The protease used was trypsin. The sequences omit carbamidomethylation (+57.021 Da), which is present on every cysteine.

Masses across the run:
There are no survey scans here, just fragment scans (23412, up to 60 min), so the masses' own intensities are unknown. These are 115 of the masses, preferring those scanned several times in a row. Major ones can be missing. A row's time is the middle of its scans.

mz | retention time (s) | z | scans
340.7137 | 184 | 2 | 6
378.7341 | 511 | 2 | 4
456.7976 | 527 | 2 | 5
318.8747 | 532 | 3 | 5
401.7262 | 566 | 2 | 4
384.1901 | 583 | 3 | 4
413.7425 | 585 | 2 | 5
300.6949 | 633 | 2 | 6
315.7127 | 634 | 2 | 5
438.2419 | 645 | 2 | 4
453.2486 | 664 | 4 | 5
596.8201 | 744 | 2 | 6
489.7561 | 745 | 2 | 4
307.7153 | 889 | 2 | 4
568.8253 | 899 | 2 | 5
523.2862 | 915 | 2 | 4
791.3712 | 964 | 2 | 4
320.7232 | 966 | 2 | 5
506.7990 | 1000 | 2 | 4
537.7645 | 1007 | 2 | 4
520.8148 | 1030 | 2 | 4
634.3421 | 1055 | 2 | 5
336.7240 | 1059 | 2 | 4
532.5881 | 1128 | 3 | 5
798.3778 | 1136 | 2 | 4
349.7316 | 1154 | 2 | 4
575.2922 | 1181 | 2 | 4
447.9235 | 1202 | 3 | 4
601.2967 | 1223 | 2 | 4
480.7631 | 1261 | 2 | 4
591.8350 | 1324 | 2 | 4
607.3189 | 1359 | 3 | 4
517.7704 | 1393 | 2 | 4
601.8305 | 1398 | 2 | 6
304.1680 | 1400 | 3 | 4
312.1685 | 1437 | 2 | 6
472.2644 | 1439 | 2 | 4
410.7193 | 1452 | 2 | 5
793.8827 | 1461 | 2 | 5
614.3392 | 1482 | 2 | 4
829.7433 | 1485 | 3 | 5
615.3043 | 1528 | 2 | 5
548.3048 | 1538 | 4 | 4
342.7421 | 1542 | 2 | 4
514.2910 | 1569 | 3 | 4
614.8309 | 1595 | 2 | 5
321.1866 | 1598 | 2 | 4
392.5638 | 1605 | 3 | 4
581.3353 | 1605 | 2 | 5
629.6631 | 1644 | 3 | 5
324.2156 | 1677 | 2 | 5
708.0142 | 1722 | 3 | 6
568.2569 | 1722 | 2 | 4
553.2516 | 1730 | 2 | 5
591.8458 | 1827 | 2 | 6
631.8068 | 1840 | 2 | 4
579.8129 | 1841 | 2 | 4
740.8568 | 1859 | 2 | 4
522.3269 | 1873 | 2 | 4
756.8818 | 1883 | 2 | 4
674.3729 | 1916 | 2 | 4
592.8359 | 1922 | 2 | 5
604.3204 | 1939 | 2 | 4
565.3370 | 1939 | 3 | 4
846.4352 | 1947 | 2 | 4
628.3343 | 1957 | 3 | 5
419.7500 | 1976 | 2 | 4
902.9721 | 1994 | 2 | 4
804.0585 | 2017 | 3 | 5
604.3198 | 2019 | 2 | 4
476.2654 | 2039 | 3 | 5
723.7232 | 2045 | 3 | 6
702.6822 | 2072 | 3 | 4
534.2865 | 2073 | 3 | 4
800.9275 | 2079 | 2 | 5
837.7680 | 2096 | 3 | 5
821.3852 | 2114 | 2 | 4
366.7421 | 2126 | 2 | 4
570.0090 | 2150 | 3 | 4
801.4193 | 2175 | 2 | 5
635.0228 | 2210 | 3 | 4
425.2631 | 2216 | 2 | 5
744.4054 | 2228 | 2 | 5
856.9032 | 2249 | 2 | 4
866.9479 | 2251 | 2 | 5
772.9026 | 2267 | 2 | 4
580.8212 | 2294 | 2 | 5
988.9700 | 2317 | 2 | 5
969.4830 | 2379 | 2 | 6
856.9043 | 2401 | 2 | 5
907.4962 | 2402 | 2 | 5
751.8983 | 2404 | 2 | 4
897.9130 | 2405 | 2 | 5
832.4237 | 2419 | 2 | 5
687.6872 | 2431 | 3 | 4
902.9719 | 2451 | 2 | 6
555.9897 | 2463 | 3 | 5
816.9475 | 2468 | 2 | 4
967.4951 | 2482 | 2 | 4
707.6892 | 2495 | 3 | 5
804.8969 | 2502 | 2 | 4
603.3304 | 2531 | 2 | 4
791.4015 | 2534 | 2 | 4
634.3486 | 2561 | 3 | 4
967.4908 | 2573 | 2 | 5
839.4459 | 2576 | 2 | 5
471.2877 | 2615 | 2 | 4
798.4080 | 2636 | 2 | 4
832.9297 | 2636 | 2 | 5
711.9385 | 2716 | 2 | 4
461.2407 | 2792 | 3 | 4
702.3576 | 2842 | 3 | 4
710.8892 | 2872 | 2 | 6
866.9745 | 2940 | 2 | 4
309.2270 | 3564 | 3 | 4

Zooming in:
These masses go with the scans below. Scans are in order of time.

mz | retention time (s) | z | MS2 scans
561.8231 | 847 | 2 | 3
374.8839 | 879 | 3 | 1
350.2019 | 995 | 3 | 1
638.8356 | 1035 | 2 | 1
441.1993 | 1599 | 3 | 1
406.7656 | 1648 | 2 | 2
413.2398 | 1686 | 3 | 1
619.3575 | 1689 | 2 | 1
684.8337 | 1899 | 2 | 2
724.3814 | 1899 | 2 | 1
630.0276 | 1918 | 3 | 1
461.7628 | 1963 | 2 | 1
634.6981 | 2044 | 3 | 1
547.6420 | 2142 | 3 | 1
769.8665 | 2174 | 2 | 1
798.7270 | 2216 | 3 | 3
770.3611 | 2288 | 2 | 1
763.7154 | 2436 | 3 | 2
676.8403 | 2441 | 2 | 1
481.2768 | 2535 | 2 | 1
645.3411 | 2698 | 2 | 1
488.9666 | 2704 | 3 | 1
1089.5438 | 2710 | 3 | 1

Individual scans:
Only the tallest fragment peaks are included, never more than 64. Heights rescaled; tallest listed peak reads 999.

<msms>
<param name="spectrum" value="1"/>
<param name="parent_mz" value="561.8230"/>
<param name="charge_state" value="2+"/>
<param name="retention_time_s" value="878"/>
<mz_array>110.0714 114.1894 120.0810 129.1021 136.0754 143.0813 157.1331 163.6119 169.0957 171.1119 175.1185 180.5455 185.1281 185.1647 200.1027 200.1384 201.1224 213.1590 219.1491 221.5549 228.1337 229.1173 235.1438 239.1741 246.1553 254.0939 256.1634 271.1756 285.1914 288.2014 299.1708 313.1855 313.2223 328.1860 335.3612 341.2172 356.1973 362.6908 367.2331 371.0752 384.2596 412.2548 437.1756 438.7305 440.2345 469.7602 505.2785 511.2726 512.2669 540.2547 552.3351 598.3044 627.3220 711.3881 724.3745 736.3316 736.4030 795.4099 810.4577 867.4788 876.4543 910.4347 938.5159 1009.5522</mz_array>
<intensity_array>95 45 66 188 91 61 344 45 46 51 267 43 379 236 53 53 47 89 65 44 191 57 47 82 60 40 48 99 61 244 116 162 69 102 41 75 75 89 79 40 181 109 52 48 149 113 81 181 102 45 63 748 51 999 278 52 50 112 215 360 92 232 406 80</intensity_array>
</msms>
Suggested sequence: LAAGVLSAGHAR [very strong]
Labelled peaks: immonium H (110.0714), AA internal (143.0813), a2 (157.1331), y1 (175.1185), b2 (185.1281), VL-28 internal (185.1647), AAG internal (200.1027), LS internal (201.1224), VL internal (213.1590), AGV internal (228.1337), y2 (246.1553), b3 (256.1634), a4 (285.1914), AAGV internal (299.1708), b4 (313.1855), AGVL internal (341.2172), y7^2 (356.1973), a5 (384.2596), b5 (412.2548), y4 (440.2345), y10^2 (469.7602), y11^2 (505.2785), y5 (511.2726), y6 (598.3044), y7 (711.3881), y8 (810.4577), y9 (867.4788), y10 (938.5159), y11 (1009.5522)

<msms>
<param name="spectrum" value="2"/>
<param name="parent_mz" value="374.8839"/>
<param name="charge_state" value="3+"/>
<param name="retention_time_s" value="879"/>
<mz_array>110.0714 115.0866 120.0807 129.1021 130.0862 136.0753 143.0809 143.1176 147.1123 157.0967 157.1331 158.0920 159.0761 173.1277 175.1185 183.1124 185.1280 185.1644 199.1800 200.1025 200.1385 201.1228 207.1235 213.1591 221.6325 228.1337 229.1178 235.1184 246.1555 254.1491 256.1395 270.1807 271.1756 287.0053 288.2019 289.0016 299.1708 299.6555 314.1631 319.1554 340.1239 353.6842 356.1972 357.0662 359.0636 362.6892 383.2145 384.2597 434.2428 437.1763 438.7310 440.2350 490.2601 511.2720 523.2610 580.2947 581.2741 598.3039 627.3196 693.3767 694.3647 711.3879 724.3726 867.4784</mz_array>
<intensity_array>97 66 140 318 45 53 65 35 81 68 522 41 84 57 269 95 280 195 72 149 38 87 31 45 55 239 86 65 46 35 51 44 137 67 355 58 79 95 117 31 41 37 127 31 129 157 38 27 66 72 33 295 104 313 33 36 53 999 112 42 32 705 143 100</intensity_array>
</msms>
Same neutral mass as scan 1, at another charge and at about the same time. Shared peaks include that scan's y1, y2, y4, y5, y6, y7, y7^2 and y9.
Suggested sequence: LAAGVLSAGHAR [very strong]
Labelled peaks: immonium H (110.0714), AA-28 internal (115.0866), GV-28 internal (129.1021), AA internal (143.0809), GV internal (157.0967), a2 (157.1331), y1-17 (158.0920), SA internal (159.0761), LS-28 internal (173.1277), y1 (175.1185), LS-18 internal (183.1124), b2 (185.1280), VL-28 internal (185.1644), AAG internal (200.1025), LS internal (201.1228), VL internal (213.1591), AGV internal (228.1337), y2 (246.1555), y5^2 (256.1395), GVL internal (270.1807), AAGV internal (299.1708), y6^2 (299.6555), y7^2 (356.1972), y3 (383.2145), y9^2 (434.2428), y4 (440.2350), y5 (511.2720), y6-18 (580.2947), y6-17 (581.2741), y6 (598.3039), y7-18 (693.3767), y7-17 (694.3647), y7 (711.3879), y9 (867.4784)

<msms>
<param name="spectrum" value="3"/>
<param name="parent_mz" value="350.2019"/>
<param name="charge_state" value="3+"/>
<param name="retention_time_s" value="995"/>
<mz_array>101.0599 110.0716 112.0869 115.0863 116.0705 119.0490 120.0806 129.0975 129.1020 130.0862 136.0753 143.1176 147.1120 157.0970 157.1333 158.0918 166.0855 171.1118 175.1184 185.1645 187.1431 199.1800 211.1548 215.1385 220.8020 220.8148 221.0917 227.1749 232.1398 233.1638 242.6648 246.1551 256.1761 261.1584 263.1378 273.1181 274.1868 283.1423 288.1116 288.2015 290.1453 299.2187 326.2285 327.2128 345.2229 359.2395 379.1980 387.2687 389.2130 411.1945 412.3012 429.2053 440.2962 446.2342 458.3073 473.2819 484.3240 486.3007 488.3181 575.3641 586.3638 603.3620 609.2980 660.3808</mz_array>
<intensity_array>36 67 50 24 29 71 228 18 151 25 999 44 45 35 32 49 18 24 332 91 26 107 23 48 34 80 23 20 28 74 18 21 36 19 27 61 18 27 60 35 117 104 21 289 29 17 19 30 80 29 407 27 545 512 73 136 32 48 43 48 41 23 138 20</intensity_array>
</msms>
Suggested sequence: RVALYGVDR [very strong]
Labelled peaks: immonium R-17 (112.0869), b2-17^2 (120.0806), GV-28 internal (129.1020), immonium Y (136.0753), VA-28 internal (143.1176), GV internal (157.0970), y1-17 (158.0918), VA internal (171.1118), y1 (175.1184), YG internal (221.0917), b2 (256.1761), y2-17 (273.1181), y2 (290.1453), a3 (299.2187), b3 (327.2128), y3 (389.2130), a4 (412.3012), y4-17 (429.2053), b4 (440.2962), y4 (446.2342), a5 (575.3641), b5 (603.3620), y5 (609.2980), b6 (660.3808)

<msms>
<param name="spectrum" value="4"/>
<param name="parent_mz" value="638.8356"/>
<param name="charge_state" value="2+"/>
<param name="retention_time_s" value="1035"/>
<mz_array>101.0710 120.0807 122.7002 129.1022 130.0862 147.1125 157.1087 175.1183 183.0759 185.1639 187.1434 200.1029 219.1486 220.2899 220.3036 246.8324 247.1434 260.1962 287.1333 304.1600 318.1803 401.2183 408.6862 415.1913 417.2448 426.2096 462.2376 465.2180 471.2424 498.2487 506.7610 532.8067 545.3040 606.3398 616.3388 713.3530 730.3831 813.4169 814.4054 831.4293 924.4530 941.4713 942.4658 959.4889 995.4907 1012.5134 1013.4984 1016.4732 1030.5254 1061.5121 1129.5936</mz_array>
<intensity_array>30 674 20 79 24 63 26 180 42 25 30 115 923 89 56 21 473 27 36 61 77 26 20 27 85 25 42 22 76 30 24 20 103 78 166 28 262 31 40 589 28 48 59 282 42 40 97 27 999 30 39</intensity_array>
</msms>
Suggested sequence: no reliable match

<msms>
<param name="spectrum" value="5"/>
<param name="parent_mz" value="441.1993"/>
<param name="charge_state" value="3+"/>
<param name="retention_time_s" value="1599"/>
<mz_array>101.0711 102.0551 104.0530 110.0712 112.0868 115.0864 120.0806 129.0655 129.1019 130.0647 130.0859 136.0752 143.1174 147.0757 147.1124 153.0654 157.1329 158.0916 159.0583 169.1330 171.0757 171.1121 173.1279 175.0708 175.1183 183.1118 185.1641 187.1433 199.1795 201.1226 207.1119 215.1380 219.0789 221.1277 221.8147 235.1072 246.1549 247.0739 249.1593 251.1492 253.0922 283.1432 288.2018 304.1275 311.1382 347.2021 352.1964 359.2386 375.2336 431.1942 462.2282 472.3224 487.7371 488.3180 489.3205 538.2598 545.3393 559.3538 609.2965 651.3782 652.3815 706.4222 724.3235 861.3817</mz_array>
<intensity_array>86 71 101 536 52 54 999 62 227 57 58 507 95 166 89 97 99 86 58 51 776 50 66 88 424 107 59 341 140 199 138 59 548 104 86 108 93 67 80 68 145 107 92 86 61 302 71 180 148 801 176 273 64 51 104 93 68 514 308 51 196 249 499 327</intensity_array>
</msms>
Suggested sequence: DMTIHDFDTAR [very strong]
Labelled peaks: immonium M (104.0530), immonium H (110.0712), immonium R-17 (112.0868), immonium F (120.0806), y1-17 (158.0916), y1 (175.1183), TI-28 internal (187.1433), TI internal (215.1380), a2 (219.0789), y2 (246.1549), b2 (247.0739), IH internal (251.1492), HD internal (253.0922), y3 (347.2021), TIH internal (352.1964), y7^2 (431.1942), y4 (462.2282), y8^2 (487.7371), y9^2 (538.2598), y5 (609.2965), y6 (724.3235), y7 (861.3817)

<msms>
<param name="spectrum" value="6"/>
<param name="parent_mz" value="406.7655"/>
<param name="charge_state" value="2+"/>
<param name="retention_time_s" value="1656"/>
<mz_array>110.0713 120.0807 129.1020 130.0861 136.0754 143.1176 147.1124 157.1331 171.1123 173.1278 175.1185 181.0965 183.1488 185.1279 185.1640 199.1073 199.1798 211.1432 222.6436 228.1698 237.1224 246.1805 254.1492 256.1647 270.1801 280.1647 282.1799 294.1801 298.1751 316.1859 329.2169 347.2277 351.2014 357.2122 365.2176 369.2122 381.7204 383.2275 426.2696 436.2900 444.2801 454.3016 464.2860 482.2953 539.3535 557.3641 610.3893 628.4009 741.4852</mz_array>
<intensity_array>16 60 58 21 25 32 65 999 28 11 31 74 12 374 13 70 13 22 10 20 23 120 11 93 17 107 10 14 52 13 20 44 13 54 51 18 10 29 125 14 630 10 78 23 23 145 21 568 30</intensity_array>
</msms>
Suggested sequence: ALALPTVK [very strong]
Labelled peaks: y1-18 (129.1020), y1-17 (130.0861), y1 (147.1124), a2 (157.1331), PT-28 internal (171.1123), PT-18 internal (181.0965), LP-28 internal (183.1488), b2 (185.1279), PT internal (199.1073), LP internal (211.1432), y4^2 (222.6436), a3 (228.1698), y2 (246.1805), b3 (256.1647), y5-18^2 (270.1801), PTV-18 internal (280.1647), ALP internal (282.1799), PTV internal (298.1751), y3-18 (329.2169), y3 (347.2277), ALPT internal (383.2275), y4-18 (426.2696), y4 (444.2801), y5-18 (539.3535), y5 (557.3641), y6-18 (610.3893), y6 (628.4009), y7 (741.4852)

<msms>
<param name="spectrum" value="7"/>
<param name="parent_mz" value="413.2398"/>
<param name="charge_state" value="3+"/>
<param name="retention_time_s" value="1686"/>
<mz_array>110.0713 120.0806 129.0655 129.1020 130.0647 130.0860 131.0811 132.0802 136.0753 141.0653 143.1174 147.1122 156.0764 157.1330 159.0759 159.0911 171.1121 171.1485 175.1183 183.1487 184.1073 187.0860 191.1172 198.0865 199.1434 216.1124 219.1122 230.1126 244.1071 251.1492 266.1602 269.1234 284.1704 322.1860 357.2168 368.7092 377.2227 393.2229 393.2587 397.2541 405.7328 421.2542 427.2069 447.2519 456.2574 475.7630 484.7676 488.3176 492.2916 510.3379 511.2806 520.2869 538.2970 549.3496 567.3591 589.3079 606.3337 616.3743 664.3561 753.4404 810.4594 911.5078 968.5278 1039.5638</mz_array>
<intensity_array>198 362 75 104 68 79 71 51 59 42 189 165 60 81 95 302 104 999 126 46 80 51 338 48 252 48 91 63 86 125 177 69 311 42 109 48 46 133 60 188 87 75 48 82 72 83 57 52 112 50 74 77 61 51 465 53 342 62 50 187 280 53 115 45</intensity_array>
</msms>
Suggested sequence: VVAGTGWGILHK [very strong]
Labelled peaks: immonium H (110.0713), AG internal (129.0655), y1-18 (129.1020), y1-17 (130.0860), GT-28 internal (131.0811), GT-18 internal (141.0653), VA-28 internal (143.1174), y1 (147.1122), GT internal (159.0759), immonium W (159.0911), VA internal (171.1121), a2 (171.1485), b2 (199.1434), GW-28 internal (216.1124), AGT internal (230.1126), GW internal (244.1071), LH internal (251.1492), y2-18 (266.1602), y2 (284.1704), y6-17^2 (368.7092), y6^2 (377.2227), y3 (397.2541), y7^2 (405.7328), GILH internal (421.2542), y8-18^2 (447.2519), y8^2 (456.2574), y9-18^2 (475.7630), y9^2 (484.7676), y4 (510.3379), y10-18^2 (511.2806), y10^2 (520.2869), y5 (567.3591), y6 (753.4404), y7 (810.4594), y8 (911.5078), y9 (968.5278), y10 (1039.5638)

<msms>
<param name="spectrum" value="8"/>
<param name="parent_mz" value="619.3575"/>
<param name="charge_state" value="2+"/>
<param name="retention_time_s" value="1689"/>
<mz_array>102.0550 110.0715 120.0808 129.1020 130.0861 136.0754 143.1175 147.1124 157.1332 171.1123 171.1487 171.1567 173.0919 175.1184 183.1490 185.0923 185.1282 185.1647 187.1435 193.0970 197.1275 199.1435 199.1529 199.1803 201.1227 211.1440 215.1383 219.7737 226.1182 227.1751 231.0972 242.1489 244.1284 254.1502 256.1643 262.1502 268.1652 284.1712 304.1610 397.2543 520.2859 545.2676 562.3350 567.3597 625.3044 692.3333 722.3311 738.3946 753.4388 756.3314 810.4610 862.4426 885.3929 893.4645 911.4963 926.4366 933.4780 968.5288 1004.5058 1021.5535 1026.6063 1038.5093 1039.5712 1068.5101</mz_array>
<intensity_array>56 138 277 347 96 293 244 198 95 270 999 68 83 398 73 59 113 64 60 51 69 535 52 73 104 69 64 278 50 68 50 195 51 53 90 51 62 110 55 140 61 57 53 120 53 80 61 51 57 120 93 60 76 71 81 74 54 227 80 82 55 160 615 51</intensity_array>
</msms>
Same neutral mass as scan 7, in a different charge state and at about the same time. Recurring here: that scan's y2, y3, y5, y6, y7, y9, y10 and y10^2.
Suggested sequence: VVAGTGWGILHK [very strong]
Labelled peaks: immonium H (110.0715), y1-18 (129.1020), y1-17 (130.0861), VA-28 internal (143.1175), y1 (147.1124), VA internal (171.1123), a2 (171.1487), b2 (199.1435), IL-28 internal (199.1803), IL internal (227.1751), y2 (284.1712), y3 (397.2543), y10^2 (520.2859), y5 (567.3597), y6 (753.4388), y7 (810.4610), y9 (968.5288), y10-18 (1021.5535), y10 (1039.5712)

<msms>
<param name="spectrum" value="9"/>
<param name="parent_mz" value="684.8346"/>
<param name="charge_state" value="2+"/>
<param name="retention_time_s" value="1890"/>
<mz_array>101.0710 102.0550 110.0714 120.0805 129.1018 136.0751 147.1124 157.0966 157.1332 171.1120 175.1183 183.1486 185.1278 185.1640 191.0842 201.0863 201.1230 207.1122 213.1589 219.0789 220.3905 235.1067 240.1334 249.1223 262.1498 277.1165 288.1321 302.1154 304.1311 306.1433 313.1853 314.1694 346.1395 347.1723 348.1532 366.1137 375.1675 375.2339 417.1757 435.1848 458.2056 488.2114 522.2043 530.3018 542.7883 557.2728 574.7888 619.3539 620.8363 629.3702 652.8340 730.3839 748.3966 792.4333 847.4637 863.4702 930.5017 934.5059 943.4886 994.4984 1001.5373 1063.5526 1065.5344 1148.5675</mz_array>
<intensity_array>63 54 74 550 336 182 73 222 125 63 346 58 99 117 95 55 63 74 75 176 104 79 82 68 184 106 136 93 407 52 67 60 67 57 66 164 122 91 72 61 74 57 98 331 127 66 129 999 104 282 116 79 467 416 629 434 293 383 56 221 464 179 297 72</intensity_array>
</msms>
Suggested sequence: GVM(ox)AM(ox)VEPFISR [very strong]
Labelled peaks: immonium E (102.0550), immonium F (120.0805), a2 (129.1018), b2 (157.0966), y1 (175.1183), M(ox)A-28 internal (191.0842), IS internal (201.1230), M(ox)A internal (219.0789), b3-64 (240.1334), y2 (262.1498), b3 (304.1311), a4 (347.1723), M(ox)AM(ox) internal (366.1137), b4 (375.1675), y3 (375.2339), b5-64 (458.2056), b5 (522.2043), b6-64 (557.2728), y5 (619.3539), precursor-64^2 (652.8340), y6-18 (730.3839), y6 (748.3966), y7 (847.4637), y8-64 (930.5017), y8 (994.4984), y9-64 (1001.5373), y9 (1065.5344), y10-64 (1148.5675)

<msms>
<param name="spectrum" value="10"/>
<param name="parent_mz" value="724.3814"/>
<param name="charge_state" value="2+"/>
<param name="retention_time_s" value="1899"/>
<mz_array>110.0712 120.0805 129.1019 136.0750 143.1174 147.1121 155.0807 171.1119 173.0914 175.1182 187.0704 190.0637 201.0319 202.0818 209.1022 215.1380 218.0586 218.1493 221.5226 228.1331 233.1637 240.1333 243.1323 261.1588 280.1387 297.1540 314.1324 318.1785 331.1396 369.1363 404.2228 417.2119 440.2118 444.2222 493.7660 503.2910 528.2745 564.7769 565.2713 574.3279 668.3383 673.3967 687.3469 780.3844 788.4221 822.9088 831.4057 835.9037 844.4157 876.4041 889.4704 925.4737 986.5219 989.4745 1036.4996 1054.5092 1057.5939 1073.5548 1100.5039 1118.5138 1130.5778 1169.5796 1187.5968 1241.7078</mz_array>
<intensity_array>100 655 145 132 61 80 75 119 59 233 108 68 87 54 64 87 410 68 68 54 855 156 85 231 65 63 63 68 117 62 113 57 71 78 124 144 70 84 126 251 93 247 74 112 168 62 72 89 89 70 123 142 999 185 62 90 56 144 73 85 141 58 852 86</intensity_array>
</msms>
Suggested sequence: FLGGSPTN(deam)VAVAASR [very strong]
Labelled peaks: immonium F (120.0805), LG-28 internal (143.1174), LG internal (171.1119), y1 (175.1182), GGS internal (202.0818), LGG internal (228.1331), a2 (233.1637), b2 (261.1588), PTN(deam) internal (314.1324), b3 (318.1785), y4 (404.2228), b5-18 (444.2222), y10^2 (493.7660), y5 (503.2910), y11-18^2 (528.2745), y6 (574.3279), y7 (673.3967), y8 (788.4221), y9 (889.4704), y10 (986.5219), y11 (1073.5548), y12 (1130.5778), b13-17 (1169.5796), y13 (1187.5968)

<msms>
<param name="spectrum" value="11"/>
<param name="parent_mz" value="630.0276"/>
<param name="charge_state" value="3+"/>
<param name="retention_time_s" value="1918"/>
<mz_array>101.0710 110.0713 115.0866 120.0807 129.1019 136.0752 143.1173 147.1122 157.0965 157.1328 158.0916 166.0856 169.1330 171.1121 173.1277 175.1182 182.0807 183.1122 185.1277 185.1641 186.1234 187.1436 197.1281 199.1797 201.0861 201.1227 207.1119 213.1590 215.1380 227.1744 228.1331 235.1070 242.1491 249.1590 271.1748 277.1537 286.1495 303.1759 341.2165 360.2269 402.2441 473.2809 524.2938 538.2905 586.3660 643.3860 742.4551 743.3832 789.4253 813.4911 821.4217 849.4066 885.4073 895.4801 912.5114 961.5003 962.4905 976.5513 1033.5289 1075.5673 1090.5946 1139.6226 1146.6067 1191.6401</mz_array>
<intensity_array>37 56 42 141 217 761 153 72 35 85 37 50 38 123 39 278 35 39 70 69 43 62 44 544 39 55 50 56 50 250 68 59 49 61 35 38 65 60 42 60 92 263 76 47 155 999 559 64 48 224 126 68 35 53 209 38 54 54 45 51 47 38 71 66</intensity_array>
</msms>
Suggested sequence: IIEGKGVTNYAVGLAVQR [very strong]
Labelled peaks: immonium Q (101.0710), GV-28 internal (129.1019), immonium Y (136.0752), AV-28 internal (143.1173), GV internal (157.0965), LA-28 internal (157.1328), y1-17 (158.0916), AV internal (171.1121), VT-28 internal (173.1277), y1 (175.1182), VT-18 internal (183.1122), LA internal (185.1277), GK internal (186.1234), a2 (199.1797), VT internal (201.1227), YA-28 internal (207.1119), b2 (227.1744), VQ internal (228.1331), YA internal (235.1070), GLA internal (242.1491), y2-17 (286.1495), y2 (303.1759), AVGL internal (341.2165), y3 (402.2441), y4 (473.2809), b10^2 (538.2905), y5 (586.3660), y6 (643.3860), y7 (742.4551), y8 (813.4911), b9-17 (895.4801), b9 (912.5114), y9 (976.5513), b10 (1075.5673), y10 (1090.5946), b11 (1146.6067), y11 (1191.6401)

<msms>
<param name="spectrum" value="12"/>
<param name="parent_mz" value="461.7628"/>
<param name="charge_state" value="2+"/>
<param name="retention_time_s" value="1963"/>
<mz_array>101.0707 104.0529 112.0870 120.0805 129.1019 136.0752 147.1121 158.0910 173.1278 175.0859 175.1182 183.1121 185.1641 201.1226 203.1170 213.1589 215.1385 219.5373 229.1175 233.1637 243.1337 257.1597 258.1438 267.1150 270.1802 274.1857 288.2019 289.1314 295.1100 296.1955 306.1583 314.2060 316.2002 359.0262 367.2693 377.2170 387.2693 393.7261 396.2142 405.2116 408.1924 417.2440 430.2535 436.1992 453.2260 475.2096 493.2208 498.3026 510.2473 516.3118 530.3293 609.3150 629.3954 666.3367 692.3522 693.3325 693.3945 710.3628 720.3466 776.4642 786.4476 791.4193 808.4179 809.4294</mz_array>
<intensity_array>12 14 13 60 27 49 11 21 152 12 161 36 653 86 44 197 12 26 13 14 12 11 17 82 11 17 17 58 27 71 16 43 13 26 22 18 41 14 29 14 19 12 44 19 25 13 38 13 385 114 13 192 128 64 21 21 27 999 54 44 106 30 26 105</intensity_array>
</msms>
Suggested sequence: LVTVGFMR [very strong]
Labelled peaks: immonium M (104.0529), immonium R-17 (112.0870), immonium F (120.0805), y1-17 (158.0910), VT-28 internal (173.1278), y1 (175.1182), VT-18 internal (183.1121), a2 (185.1641), VT internal (201.1226), b2 (213.1589), TVG internal (258.1438), y2-17 (289.1314), b3-18 (296.1955), y2 (306.1583), b3 (314.2060), y7-18^2 (396.2142), TVGF internal (405.2116), y3-17 (436.1992), y3 (453.2260), y4-17 (493.2208), y4 (510.2473), y5 (609.3150), y6-18 (692.3522), y6-17 (693.3325), y6 (710.3628), y7-18 (791.4193), y7 (809.4294)

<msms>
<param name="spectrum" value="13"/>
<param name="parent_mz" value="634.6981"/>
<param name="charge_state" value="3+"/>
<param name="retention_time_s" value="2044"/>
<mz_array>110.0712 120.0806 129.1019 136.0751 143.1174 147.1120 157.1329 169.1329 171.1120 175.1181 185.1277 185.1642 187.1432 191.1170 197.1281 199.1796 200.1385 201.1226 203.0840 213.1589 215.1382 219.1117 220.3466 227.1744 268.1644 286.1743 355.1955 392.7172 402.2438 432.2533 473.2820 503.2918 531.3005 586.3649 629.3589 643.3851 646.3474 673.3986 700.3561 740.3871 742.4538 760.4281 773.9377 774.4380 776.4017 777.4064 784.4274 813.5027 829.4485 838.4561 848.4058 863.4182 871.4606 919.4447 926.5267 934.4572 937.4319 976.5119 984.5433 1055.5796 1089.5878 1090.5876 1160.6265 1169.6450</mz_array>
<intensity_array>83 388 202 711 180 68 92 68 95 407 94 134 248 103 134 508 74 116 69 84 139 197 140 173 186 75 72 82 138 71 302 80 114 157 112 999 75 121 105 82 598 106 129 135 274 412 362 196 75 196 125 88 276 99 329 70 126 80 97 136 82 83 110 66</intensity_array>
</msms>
Compared with scan 11, the neutral mass is about 14.01 Da heavier. Shared peaks include scan 11's b2, y1, y3, y4, y5, y6, y7 and y10. Moved by the same mass: that scan's b9 to 926.5267, b10 to 1089.5878, b11 to 1160.6265.
Suggested sequence: IIEGK(me)GVTNYAVGLAVQR [moderate]
Labelled peaks: immonium Y (136.0751), AV-28 internal (143.1174), LA-28 internal (157.1329), AV internal (171.1120), y1 (175.1181), LA internal (185.1277), a2 (199.1796), GK(me) internal (200.1385), VT internal (201.1226), b2 (227.1744), y3 (402.2438), y4 (473.2820), y5 (586.3649), y6 (643.3851), y7 (742.4538), y15^2 (773.9377), y15^2+i (774.4380), y16-18^2 (829.4485), y16^2 (838.4561), b9 (926.5267), b10 (1089.5878), y10 (1090.5876), b11 (1160.6265)

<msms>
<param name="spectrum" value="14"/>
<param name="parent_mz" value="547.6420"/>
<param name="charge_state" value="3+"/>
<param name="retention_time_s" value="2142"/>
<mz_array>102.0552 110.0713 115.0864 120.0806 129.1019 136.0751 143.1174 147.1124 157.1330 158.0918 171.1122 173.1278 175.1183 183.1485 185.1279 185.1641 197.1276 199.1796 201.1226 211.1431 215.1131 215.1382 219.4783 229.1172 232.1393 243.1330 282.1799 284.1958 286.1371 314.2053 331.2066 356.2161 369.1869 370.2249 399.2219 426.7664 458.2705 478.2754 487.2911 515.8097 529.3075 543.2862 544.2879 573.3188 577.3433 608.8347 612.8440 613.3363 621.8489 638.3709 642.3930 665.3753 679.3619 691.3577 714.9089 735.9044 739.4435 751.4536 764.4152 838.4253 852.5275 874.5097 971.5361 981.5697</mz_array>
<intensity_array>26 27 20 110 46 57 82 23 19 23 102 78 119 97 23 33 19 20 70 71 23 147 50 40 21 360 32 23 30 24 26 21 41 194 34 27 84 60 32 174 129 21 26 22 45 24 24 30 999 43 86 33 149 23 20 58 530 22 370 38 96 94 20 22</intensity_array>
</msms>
Suggested sequence: LGIDPDRPTVVFVGR [very strong]
Labelled peaks: immonium F (120.0806), a2 (143.1174), y1-17 (158.0918), b2 (171.1122), TV-28 internal (173.1278), y1 (175.1183), TV internal (201.1226), y2-17 (215.1131), ID internal (229.1172), y2 (232.1393), b3 (284.1958), GID internal (286.1371), y3 (331.2066), PDR internal (369.1869), b4 (399.2219), y4 (478.2754), y9^2 (515.8097), y10^2 (573.3188), y5 (577.3433), y11-18^2 (612.8440), y11-17^2 (613.3363), y11^2 (621.8489), y12^2 (679.3619), y13^2 (735.9044), y14^2 (764.4152), y8 (874.5097)

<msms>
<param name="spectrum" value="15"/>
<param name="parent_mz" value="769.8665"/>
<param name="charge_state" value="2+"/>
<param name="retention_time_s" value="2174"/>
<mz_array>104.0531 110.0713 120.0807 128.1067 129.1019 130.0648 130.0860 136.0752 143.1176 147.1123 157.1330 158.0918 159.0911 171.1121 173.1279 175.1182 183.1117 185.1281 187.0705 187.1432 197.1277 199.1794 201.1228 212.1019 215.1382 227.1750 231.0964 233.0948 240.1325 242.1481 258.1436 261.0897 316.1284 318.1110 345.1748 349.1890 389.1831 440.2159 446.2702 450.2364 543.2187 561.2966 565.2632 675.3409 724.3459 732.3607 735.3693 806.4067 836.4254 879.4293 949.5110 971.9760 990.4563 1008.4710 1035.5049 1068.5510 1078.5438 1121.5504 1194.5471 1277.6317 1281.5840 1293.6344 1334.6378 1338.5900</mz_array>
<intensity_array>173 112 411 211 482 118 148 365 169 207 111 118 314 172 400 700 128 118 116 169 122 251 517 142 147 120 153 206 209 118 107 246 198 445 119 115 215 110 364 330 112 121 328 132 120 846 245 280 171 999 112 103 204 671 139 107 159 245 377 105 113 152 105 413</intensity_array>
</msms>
Suggested sequence: VTGSWEFGNDSALR [very strong]
Labelled peaks: immonium F (120.0807), AL-28 internal (157.1330), y1-17 (158.0918), immonium W (159.0911), a2 (173.1279), y1 (175.1182), b2-18 (183.1117), AL internal (185.1281), b2 (201.1228), b3-18 (240.1325), b3 (258.1436), WE internal (316.1284), b4 (345.1748), y8^2 (440.2159), y4 (446.2702), y5 (561.2966), y6 (675.3409), y7 (732.3607), y8 (879.4293), y9-18 (990.4563), y9 (1008.4710), y10 (1194.5471), y11 (1281.5840), y12 (1338.5900)

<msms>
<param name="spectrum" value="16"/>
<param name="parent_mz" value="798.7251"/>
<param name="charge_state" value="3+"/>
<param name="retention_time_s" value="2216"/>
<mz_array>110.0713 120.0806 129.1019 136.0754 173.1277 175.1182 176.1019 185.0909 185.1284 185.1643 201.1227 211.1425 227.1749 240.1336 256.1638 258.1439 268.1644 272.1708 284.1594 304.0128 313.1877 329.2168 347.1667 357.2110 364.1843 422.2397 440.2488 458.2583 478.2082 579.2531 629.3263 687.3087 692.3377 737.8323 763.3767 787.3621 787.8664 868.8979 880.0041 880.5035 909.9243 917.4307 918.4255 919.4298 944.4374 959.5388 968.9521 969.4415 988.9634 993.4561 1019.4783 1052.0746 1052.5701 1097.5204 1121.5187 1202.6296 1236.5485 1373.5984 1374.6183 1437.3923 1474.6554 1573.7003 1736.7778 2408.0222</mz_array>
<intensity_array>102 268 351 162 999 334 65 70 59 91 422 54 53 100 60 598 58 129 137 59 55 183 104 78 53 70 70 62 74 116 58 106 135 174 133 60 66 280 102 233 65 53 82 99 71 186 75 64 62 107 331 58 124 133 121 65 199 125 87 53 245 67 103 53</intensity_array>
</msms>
Suggested sequence: SLGVTTVYVTHDQTEALTMGDR [very strong]
Labelled peaks: immonium H (110.0713), immonium Y (136.0754), a2 (173.1277), y1 (175.1182), AL internal (185.1284), b2 (201.1227), b3-18 (240.1336), b3 (258.1439), a4 (329.2168), y3 (347.1667), b4 (357.2110), TVY internal (364.1843), b5-18 (440.2488), b5 (458.2583), y4 (478.2082), y5 (579.2531), y12^2 (687.3087), y6 (692.3377), y13^2 (737.8323), y7 (763.3767), y14^2 (787.3621), y14^2+i (787.8664), y15^2 (868.8979), y16-17^2 (909.9243), y16^2 (918.4255), y17^2 (968.9521), y9 (993.4561), y18^2 (1019.4783), y20^2 (1097.5204), y10 (1121.5187), y11 (1236.5485), y12 (1373.5984), y13 (1474.6554), y14 (1573.7003), y15 (1736.7778)

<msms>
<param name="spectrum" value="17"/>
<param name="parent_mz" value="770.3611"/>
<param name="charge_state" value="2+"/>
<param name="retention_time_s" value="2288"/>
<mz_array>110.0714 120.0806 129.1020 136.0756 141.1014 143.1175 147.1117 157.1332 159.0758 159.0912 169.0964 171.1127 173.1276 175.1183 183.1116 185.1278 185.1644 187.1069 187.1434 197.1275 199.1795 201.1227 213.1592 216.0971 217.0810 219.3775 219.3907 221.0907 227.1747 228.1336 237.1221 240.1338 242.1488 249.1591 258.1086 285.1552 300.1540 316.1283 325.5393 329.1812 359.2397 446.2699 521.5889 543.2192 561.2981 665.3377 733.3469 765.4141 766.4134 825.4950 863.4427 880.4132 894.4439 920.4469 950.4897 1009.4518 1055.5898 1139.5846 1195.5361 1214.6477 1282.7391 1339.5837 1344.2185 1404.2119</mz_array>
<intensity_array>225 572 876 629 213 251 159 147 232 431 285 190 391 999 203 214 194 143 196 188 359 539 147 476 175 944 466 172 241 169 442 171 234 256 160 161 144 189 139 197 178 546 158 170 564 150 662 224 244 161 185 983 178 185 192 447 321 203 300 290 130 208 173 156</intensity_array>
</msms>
Relative to scan 15, the neutral mass is about 0.99 Da heavier. Recurring here: scan 15's b2, y1, y4 and y5. Shifted by that mass: that scan's y7 to 733.3469, y8 to 880.4132, y9 to 1009.4518, y10 to 1195.5361, y12 to 1339.5837.
Suggested sequence: VTGSWEFGN(deam)DSALR [very strong]
Labelled peaks: immonium F (120.0806), immonium W (159.0912), a2 (173.1276), y1 (175.1183), b2-18 (183.1116), b2 (201.1227), b3-18 (240.1338), y3 (359.2397), y4 (446.2699), y5 (561.2981), y7 (733.3469), y8 (880.4132), y9 (1009.4518), y10 (1195.5361), y12 (1339.5837)

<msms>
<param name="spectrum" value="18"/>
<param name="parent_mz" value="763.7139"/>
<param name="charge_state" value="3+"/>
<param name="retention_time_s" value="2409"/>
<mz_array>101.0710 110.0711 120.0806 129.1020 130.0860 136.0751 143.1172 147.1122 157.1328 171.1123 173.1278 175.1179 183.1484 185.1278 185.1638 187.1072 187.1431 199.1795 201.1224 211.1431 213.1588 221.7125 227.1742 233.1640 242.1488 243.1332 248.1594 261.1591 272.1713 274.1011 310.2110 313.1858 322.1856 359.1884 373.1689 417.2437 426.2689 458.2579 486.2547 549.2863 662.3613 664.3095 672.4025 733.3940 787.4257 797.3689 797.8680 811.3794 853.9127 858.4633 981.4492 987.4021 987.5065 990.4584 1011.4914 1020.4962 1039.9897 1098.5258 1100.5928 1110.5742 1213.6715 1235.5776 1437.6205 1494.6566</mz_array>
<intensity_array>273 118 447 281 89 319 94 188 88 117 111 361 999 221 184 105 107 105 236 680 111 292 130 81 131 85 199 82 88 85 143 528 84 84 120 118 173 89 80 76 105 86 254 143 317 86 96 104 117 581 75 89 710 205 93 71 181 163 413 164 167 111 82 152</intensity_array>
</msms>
Suggested sequence: PIVSADIVGDSHSSIFDATETK [very strong]
Labelled peaks: immonium H (110.0711), immonium F (120.0806), y1-18 (129.1020), y1-17 (130.0860), y1 (147.1122), a2 (183.1484), b2 (211.1431), y2 (248.1594), SAD internal (274.1011), b3 (310.2110), y3-18 (359.1884), VSAD internal (373.1689), y5 (549.2863), y6 (664.3095), y15^2 (797.3689), y15^2+i (797.8680), y7 (811.3794), y16^2 (853.9127), y19-18^2 (981.4492), y19^2 (990.4584), y9 (1011.4914), y20^2 (1039.9897), y10 (1098.5258), y11 (1235.5776), y14 (1494.6566)

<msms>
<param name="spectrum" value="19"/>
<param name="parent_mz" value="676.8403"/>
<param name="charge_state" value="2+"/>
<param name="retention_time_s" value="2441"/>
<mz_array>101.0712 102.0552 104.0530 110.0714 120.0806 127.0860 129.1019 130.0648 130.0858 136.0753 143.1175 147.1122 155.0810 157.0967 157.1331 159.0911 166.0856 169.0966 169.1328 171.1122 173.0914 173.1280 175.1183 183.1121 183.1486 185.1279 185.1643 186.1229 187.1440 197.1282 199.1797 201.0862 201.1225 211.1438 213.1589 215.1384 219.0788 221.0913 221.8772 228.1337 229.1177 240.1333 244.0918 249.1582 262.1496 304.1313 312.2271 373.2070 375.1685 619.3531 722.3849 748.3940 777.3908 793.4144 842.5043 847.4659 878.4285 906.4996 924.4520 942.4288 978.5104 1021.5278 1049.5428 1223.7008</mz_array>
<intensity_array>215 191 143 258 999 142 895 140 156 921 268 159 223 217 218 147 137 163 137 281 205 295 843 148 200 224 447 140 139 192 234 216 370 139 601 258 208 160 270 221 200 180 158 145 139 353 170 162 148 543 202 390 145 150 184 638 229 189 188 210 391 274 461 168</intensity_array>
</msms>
Relative to scan 9, the neutral mass is about 15.99 Da lighter. Shared peaks include scan 9's b2, b3, b4, y1, y2, y5, y6 and y7. Shifted by that mass: scan 9's y8 to 978.5104, y9 to 1049.5428.
Suggested sequence: GVM(ox)AMVEPFISR [very strong]
Labelled peaks: immonium E (102.0552), immonium M (104.0530), immonium F (120.0806), a2 (129.1019), b2 (157.0967), y1 (175.1183), b3-64 (240.1333), y2 (262.1496), b3 (304.1313), b4 (375.1685), y5 (619.3531), y6 (748.3940), y7 (847.4659), y8 (978.5104), y9 (1049.5428)

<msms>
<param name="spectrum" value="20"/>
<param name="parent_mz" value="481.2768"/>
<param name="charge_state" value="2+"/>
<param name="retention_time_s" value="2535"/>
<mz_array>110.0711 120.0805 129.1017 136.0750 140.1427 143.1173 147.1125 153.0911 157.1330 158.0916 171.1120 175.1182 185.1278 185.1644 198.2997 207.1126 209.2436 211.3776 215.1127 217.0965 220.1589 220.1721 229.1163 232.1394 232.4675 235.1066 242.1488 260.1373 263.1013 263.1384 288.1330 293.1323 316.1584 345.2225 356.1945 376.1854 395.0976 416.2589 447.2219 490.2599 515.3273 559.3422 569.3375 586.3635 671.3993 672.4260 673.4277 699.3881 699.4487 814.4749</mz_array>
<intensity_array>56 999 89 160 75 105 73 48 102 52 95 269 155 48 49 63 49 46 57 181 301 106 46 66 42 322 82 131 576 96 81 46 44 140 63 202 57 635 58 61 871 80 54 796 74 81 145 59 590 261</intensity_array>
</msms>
Suggested sequence: FDLAVALGR [very strong]
Labelled peaks: immonium F (120.0805), AV-28 internal (143.1173), LA-28 internal (157.1330), y1-17 (158.0916), AV internal (171.1120), y1 (175.1182), LA internal (185.1278), y2-17 (215.1127), DL internal (229.1163), y2 (232.1394), a2 (235.1066), AVA internal (242.1488), b2 (263.1013), y3 (345.2225), b3 (376.1854), y4 (416.2589), b4 (447.2219), y5 (515.3273), y6-17 (569.3375), y6 (586.3635), y7 (699.4487), y8 (814.4749)

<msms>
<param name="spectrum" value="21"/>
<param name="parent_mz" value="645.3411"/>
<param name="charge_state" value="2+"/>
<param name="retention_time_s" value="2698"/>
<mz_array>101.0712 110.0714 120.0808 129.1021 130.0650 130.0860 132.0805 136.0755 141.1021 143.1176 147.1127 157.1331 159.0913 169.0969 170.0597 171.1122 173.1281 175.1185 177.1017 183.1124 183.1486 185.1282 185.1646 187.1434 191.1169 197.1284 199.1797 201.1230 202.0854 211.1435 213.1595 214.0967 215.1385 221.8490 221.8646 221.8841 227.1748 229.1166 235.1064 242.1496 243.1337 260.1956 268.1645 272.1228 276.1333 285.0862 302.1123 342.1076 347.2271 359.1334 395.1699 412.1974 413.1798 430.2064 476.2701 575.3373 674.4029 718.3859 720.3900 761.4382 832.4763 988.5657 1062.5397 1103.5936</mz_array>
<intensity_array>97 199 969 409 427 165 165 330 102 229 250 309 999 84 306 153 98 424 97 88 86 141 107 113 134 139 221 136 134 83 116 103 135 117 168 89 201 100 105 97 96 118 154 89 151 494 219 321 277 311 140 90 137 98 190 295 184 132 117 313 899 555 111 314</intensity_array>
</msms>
Suggested sequence: WDGVASVVESLK [very strong]
Labelled peaks: y1-18 (129.1021), y1-17 (130.0860), y1 (147.1127), immonium W (159.0913), y2 (260.1956), DGV internal (272.1228), b2 (302.1123), y3 (347.2271), b3 (359.1334), y4 (476.2701), y5 (575.3373), y6 (674.4029), y7 (761.4382), y8 (832.4763), y10 (988.5657), y11 (1103.5936)

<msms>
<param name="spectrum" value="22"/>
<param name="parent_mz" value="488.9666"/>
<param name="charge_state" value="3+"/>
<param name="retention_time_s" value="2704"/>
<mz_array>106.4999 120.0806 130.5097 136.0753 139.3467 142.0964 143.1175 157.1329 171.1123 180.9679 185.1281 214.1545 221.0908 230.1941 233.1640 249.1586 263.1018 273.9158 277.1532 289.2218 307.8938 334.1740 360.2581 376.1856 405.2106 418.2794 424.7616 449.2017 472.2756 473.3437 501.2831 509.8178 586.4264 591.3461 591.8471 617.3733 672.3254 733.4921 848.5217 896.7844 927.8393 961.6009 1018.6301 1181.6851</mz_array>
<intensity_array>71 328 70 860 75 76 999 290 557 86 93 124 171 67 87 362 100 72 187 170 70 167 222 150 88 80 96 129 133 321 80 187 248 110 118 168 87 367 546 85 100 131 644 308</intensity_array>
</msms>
Suggested sequence: VALYGIDFLIAKK(me) [moderate] or VALYGIDFLIAK(me)K [very weak]
The fragments leave the site open.
Labelled peaks (top candidate): immonium F (120.0806), immonium Y (136.0753), a2 (143.1175), AL-28 internal (157.1329), b2 (171.1123), AL internal (185.1281), YG internal (221.0908), LY-28 internal (249.1586), DF internal (263.1018), LY internal (277.1532), y2 (289.2218), LYG internal (334.1740), y3 (360.2581), IDF internal (376.1856), ALYG internal (405.2106), y7^2 (424.7616), YGID internal (449.2017), y4 (473.3437), y9^2 (509.8178), y5 (586.4264), y10^2 (591.3461), y10^2+i (591.8471), y6 (733.4921), y7 (848.5217), y8 (961.6009), y9 (1018.6301), y10 (1181.6851)

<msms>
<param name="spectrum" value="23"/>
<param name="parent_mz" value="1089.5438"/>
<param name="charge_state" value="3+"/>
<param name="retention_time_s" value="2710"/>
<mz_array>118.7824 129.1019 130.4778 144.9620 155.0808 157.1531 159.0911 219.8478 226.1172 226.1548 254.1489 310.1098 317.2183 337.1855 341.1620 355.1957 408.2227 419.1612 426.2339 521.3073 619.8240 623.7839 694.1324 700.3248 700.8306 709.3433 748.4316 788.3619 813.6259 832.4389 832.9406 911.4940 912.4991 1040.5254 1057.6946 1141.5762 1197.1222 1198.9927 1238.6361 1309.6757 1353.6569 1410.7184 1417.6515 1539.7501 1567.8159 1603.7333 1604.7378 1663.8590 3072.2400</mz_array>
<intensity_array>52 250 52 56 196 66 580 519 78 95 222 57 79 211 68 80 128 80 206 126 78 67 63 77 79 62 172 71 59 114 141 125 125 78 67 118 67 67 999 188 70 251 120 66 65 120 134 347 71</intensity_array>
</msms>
Suggested sequence: KN(deam)PGIVM(ox)AAEESTAWPGVTAPTEYGGLGFGLK with an M+1 precursor [weak] or KNP(ox)GIVMAAEESTAWPGVTAPTEYGGLGFGLK with an M+2 precursor [very weak] or KNPGIVM(ox)AAEESTAWPGVTAPTEYGGLGFGLK with an M+2 precursor [very weak]
Labelled peaks (top candidate): y1-18 (129.1019), PG internal (155.0808), immonium W (159.0911), b2-18 (226.1172), PGV internal (254.1489), y3 (317.2183), WPG internal (341.1620), PGVT internal (355.1957), PGVTA internal (426.2339), y5 (521.3073), y12^2 (619.8240), b14-17^2 (700.3248), b14-17^2+i (700.8306), y8 (748.4316), y17^2 (832.4389), y17^2+i (832.9406), y9 (911.4940), y9+i (912.4991), y10 (1040.5254), y11 (1141.5762), y12 (1238.6361), y13 (1309.6757), y14 (1410.7184), y17 (1663.8590)

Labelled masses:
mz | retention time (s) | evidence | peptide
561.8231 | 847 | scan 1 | LAAGVLSAGHAR
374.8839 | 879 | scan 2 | LAAGVLSAGHAR
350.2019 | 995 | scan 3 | RVALYGVDR
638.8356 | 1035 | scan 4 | unknown
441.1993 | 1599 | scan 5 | DMTIHDFDTAR
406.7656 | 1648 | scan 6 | ALALPTVK
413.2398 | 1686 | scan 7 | VVAGTGWGILHK
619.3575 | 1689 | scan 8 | VVAGTGWGILHK
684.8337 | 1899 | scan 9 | GVM(ox)AM(ox)VEPFISR
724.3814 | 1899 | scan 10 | FLGGSPTN(deam)VAVAASR
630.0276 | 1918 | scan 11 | IIEGKGVTNYAVGLAVQR
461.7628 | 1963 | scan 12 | LVTVGFMR
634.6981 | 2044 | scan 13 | IIEGK(me)GVTNYAVGLAVQR (uncertain)
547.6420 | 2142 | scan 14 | LGIDPDRPTVVFVGR
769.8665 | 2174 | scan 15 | VTGSWEFGNDSALR
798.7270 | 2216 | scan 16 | SLGVTTVYVTHDQTEALTMGDR
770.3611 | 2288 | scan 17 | VTGSWEFGN(deam)DSALR
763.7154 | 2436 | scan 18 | PIVSADIVGDSHSSIFDATETK
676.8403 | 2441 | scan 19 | GVM(ox)AMVEPFISR
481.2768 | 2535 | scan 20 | FDLAVALGR
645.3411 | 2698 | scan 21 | WDGVASVVESLK
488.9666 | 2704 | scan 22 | VALYGIDFLIAKK(me) (site uncertain)
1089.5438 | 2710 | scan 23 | KN(deam)PGIVM(ox)AAEESTAWPGVTAPTEYGGLGFGLK with an M+1 precursor (modification uncertain)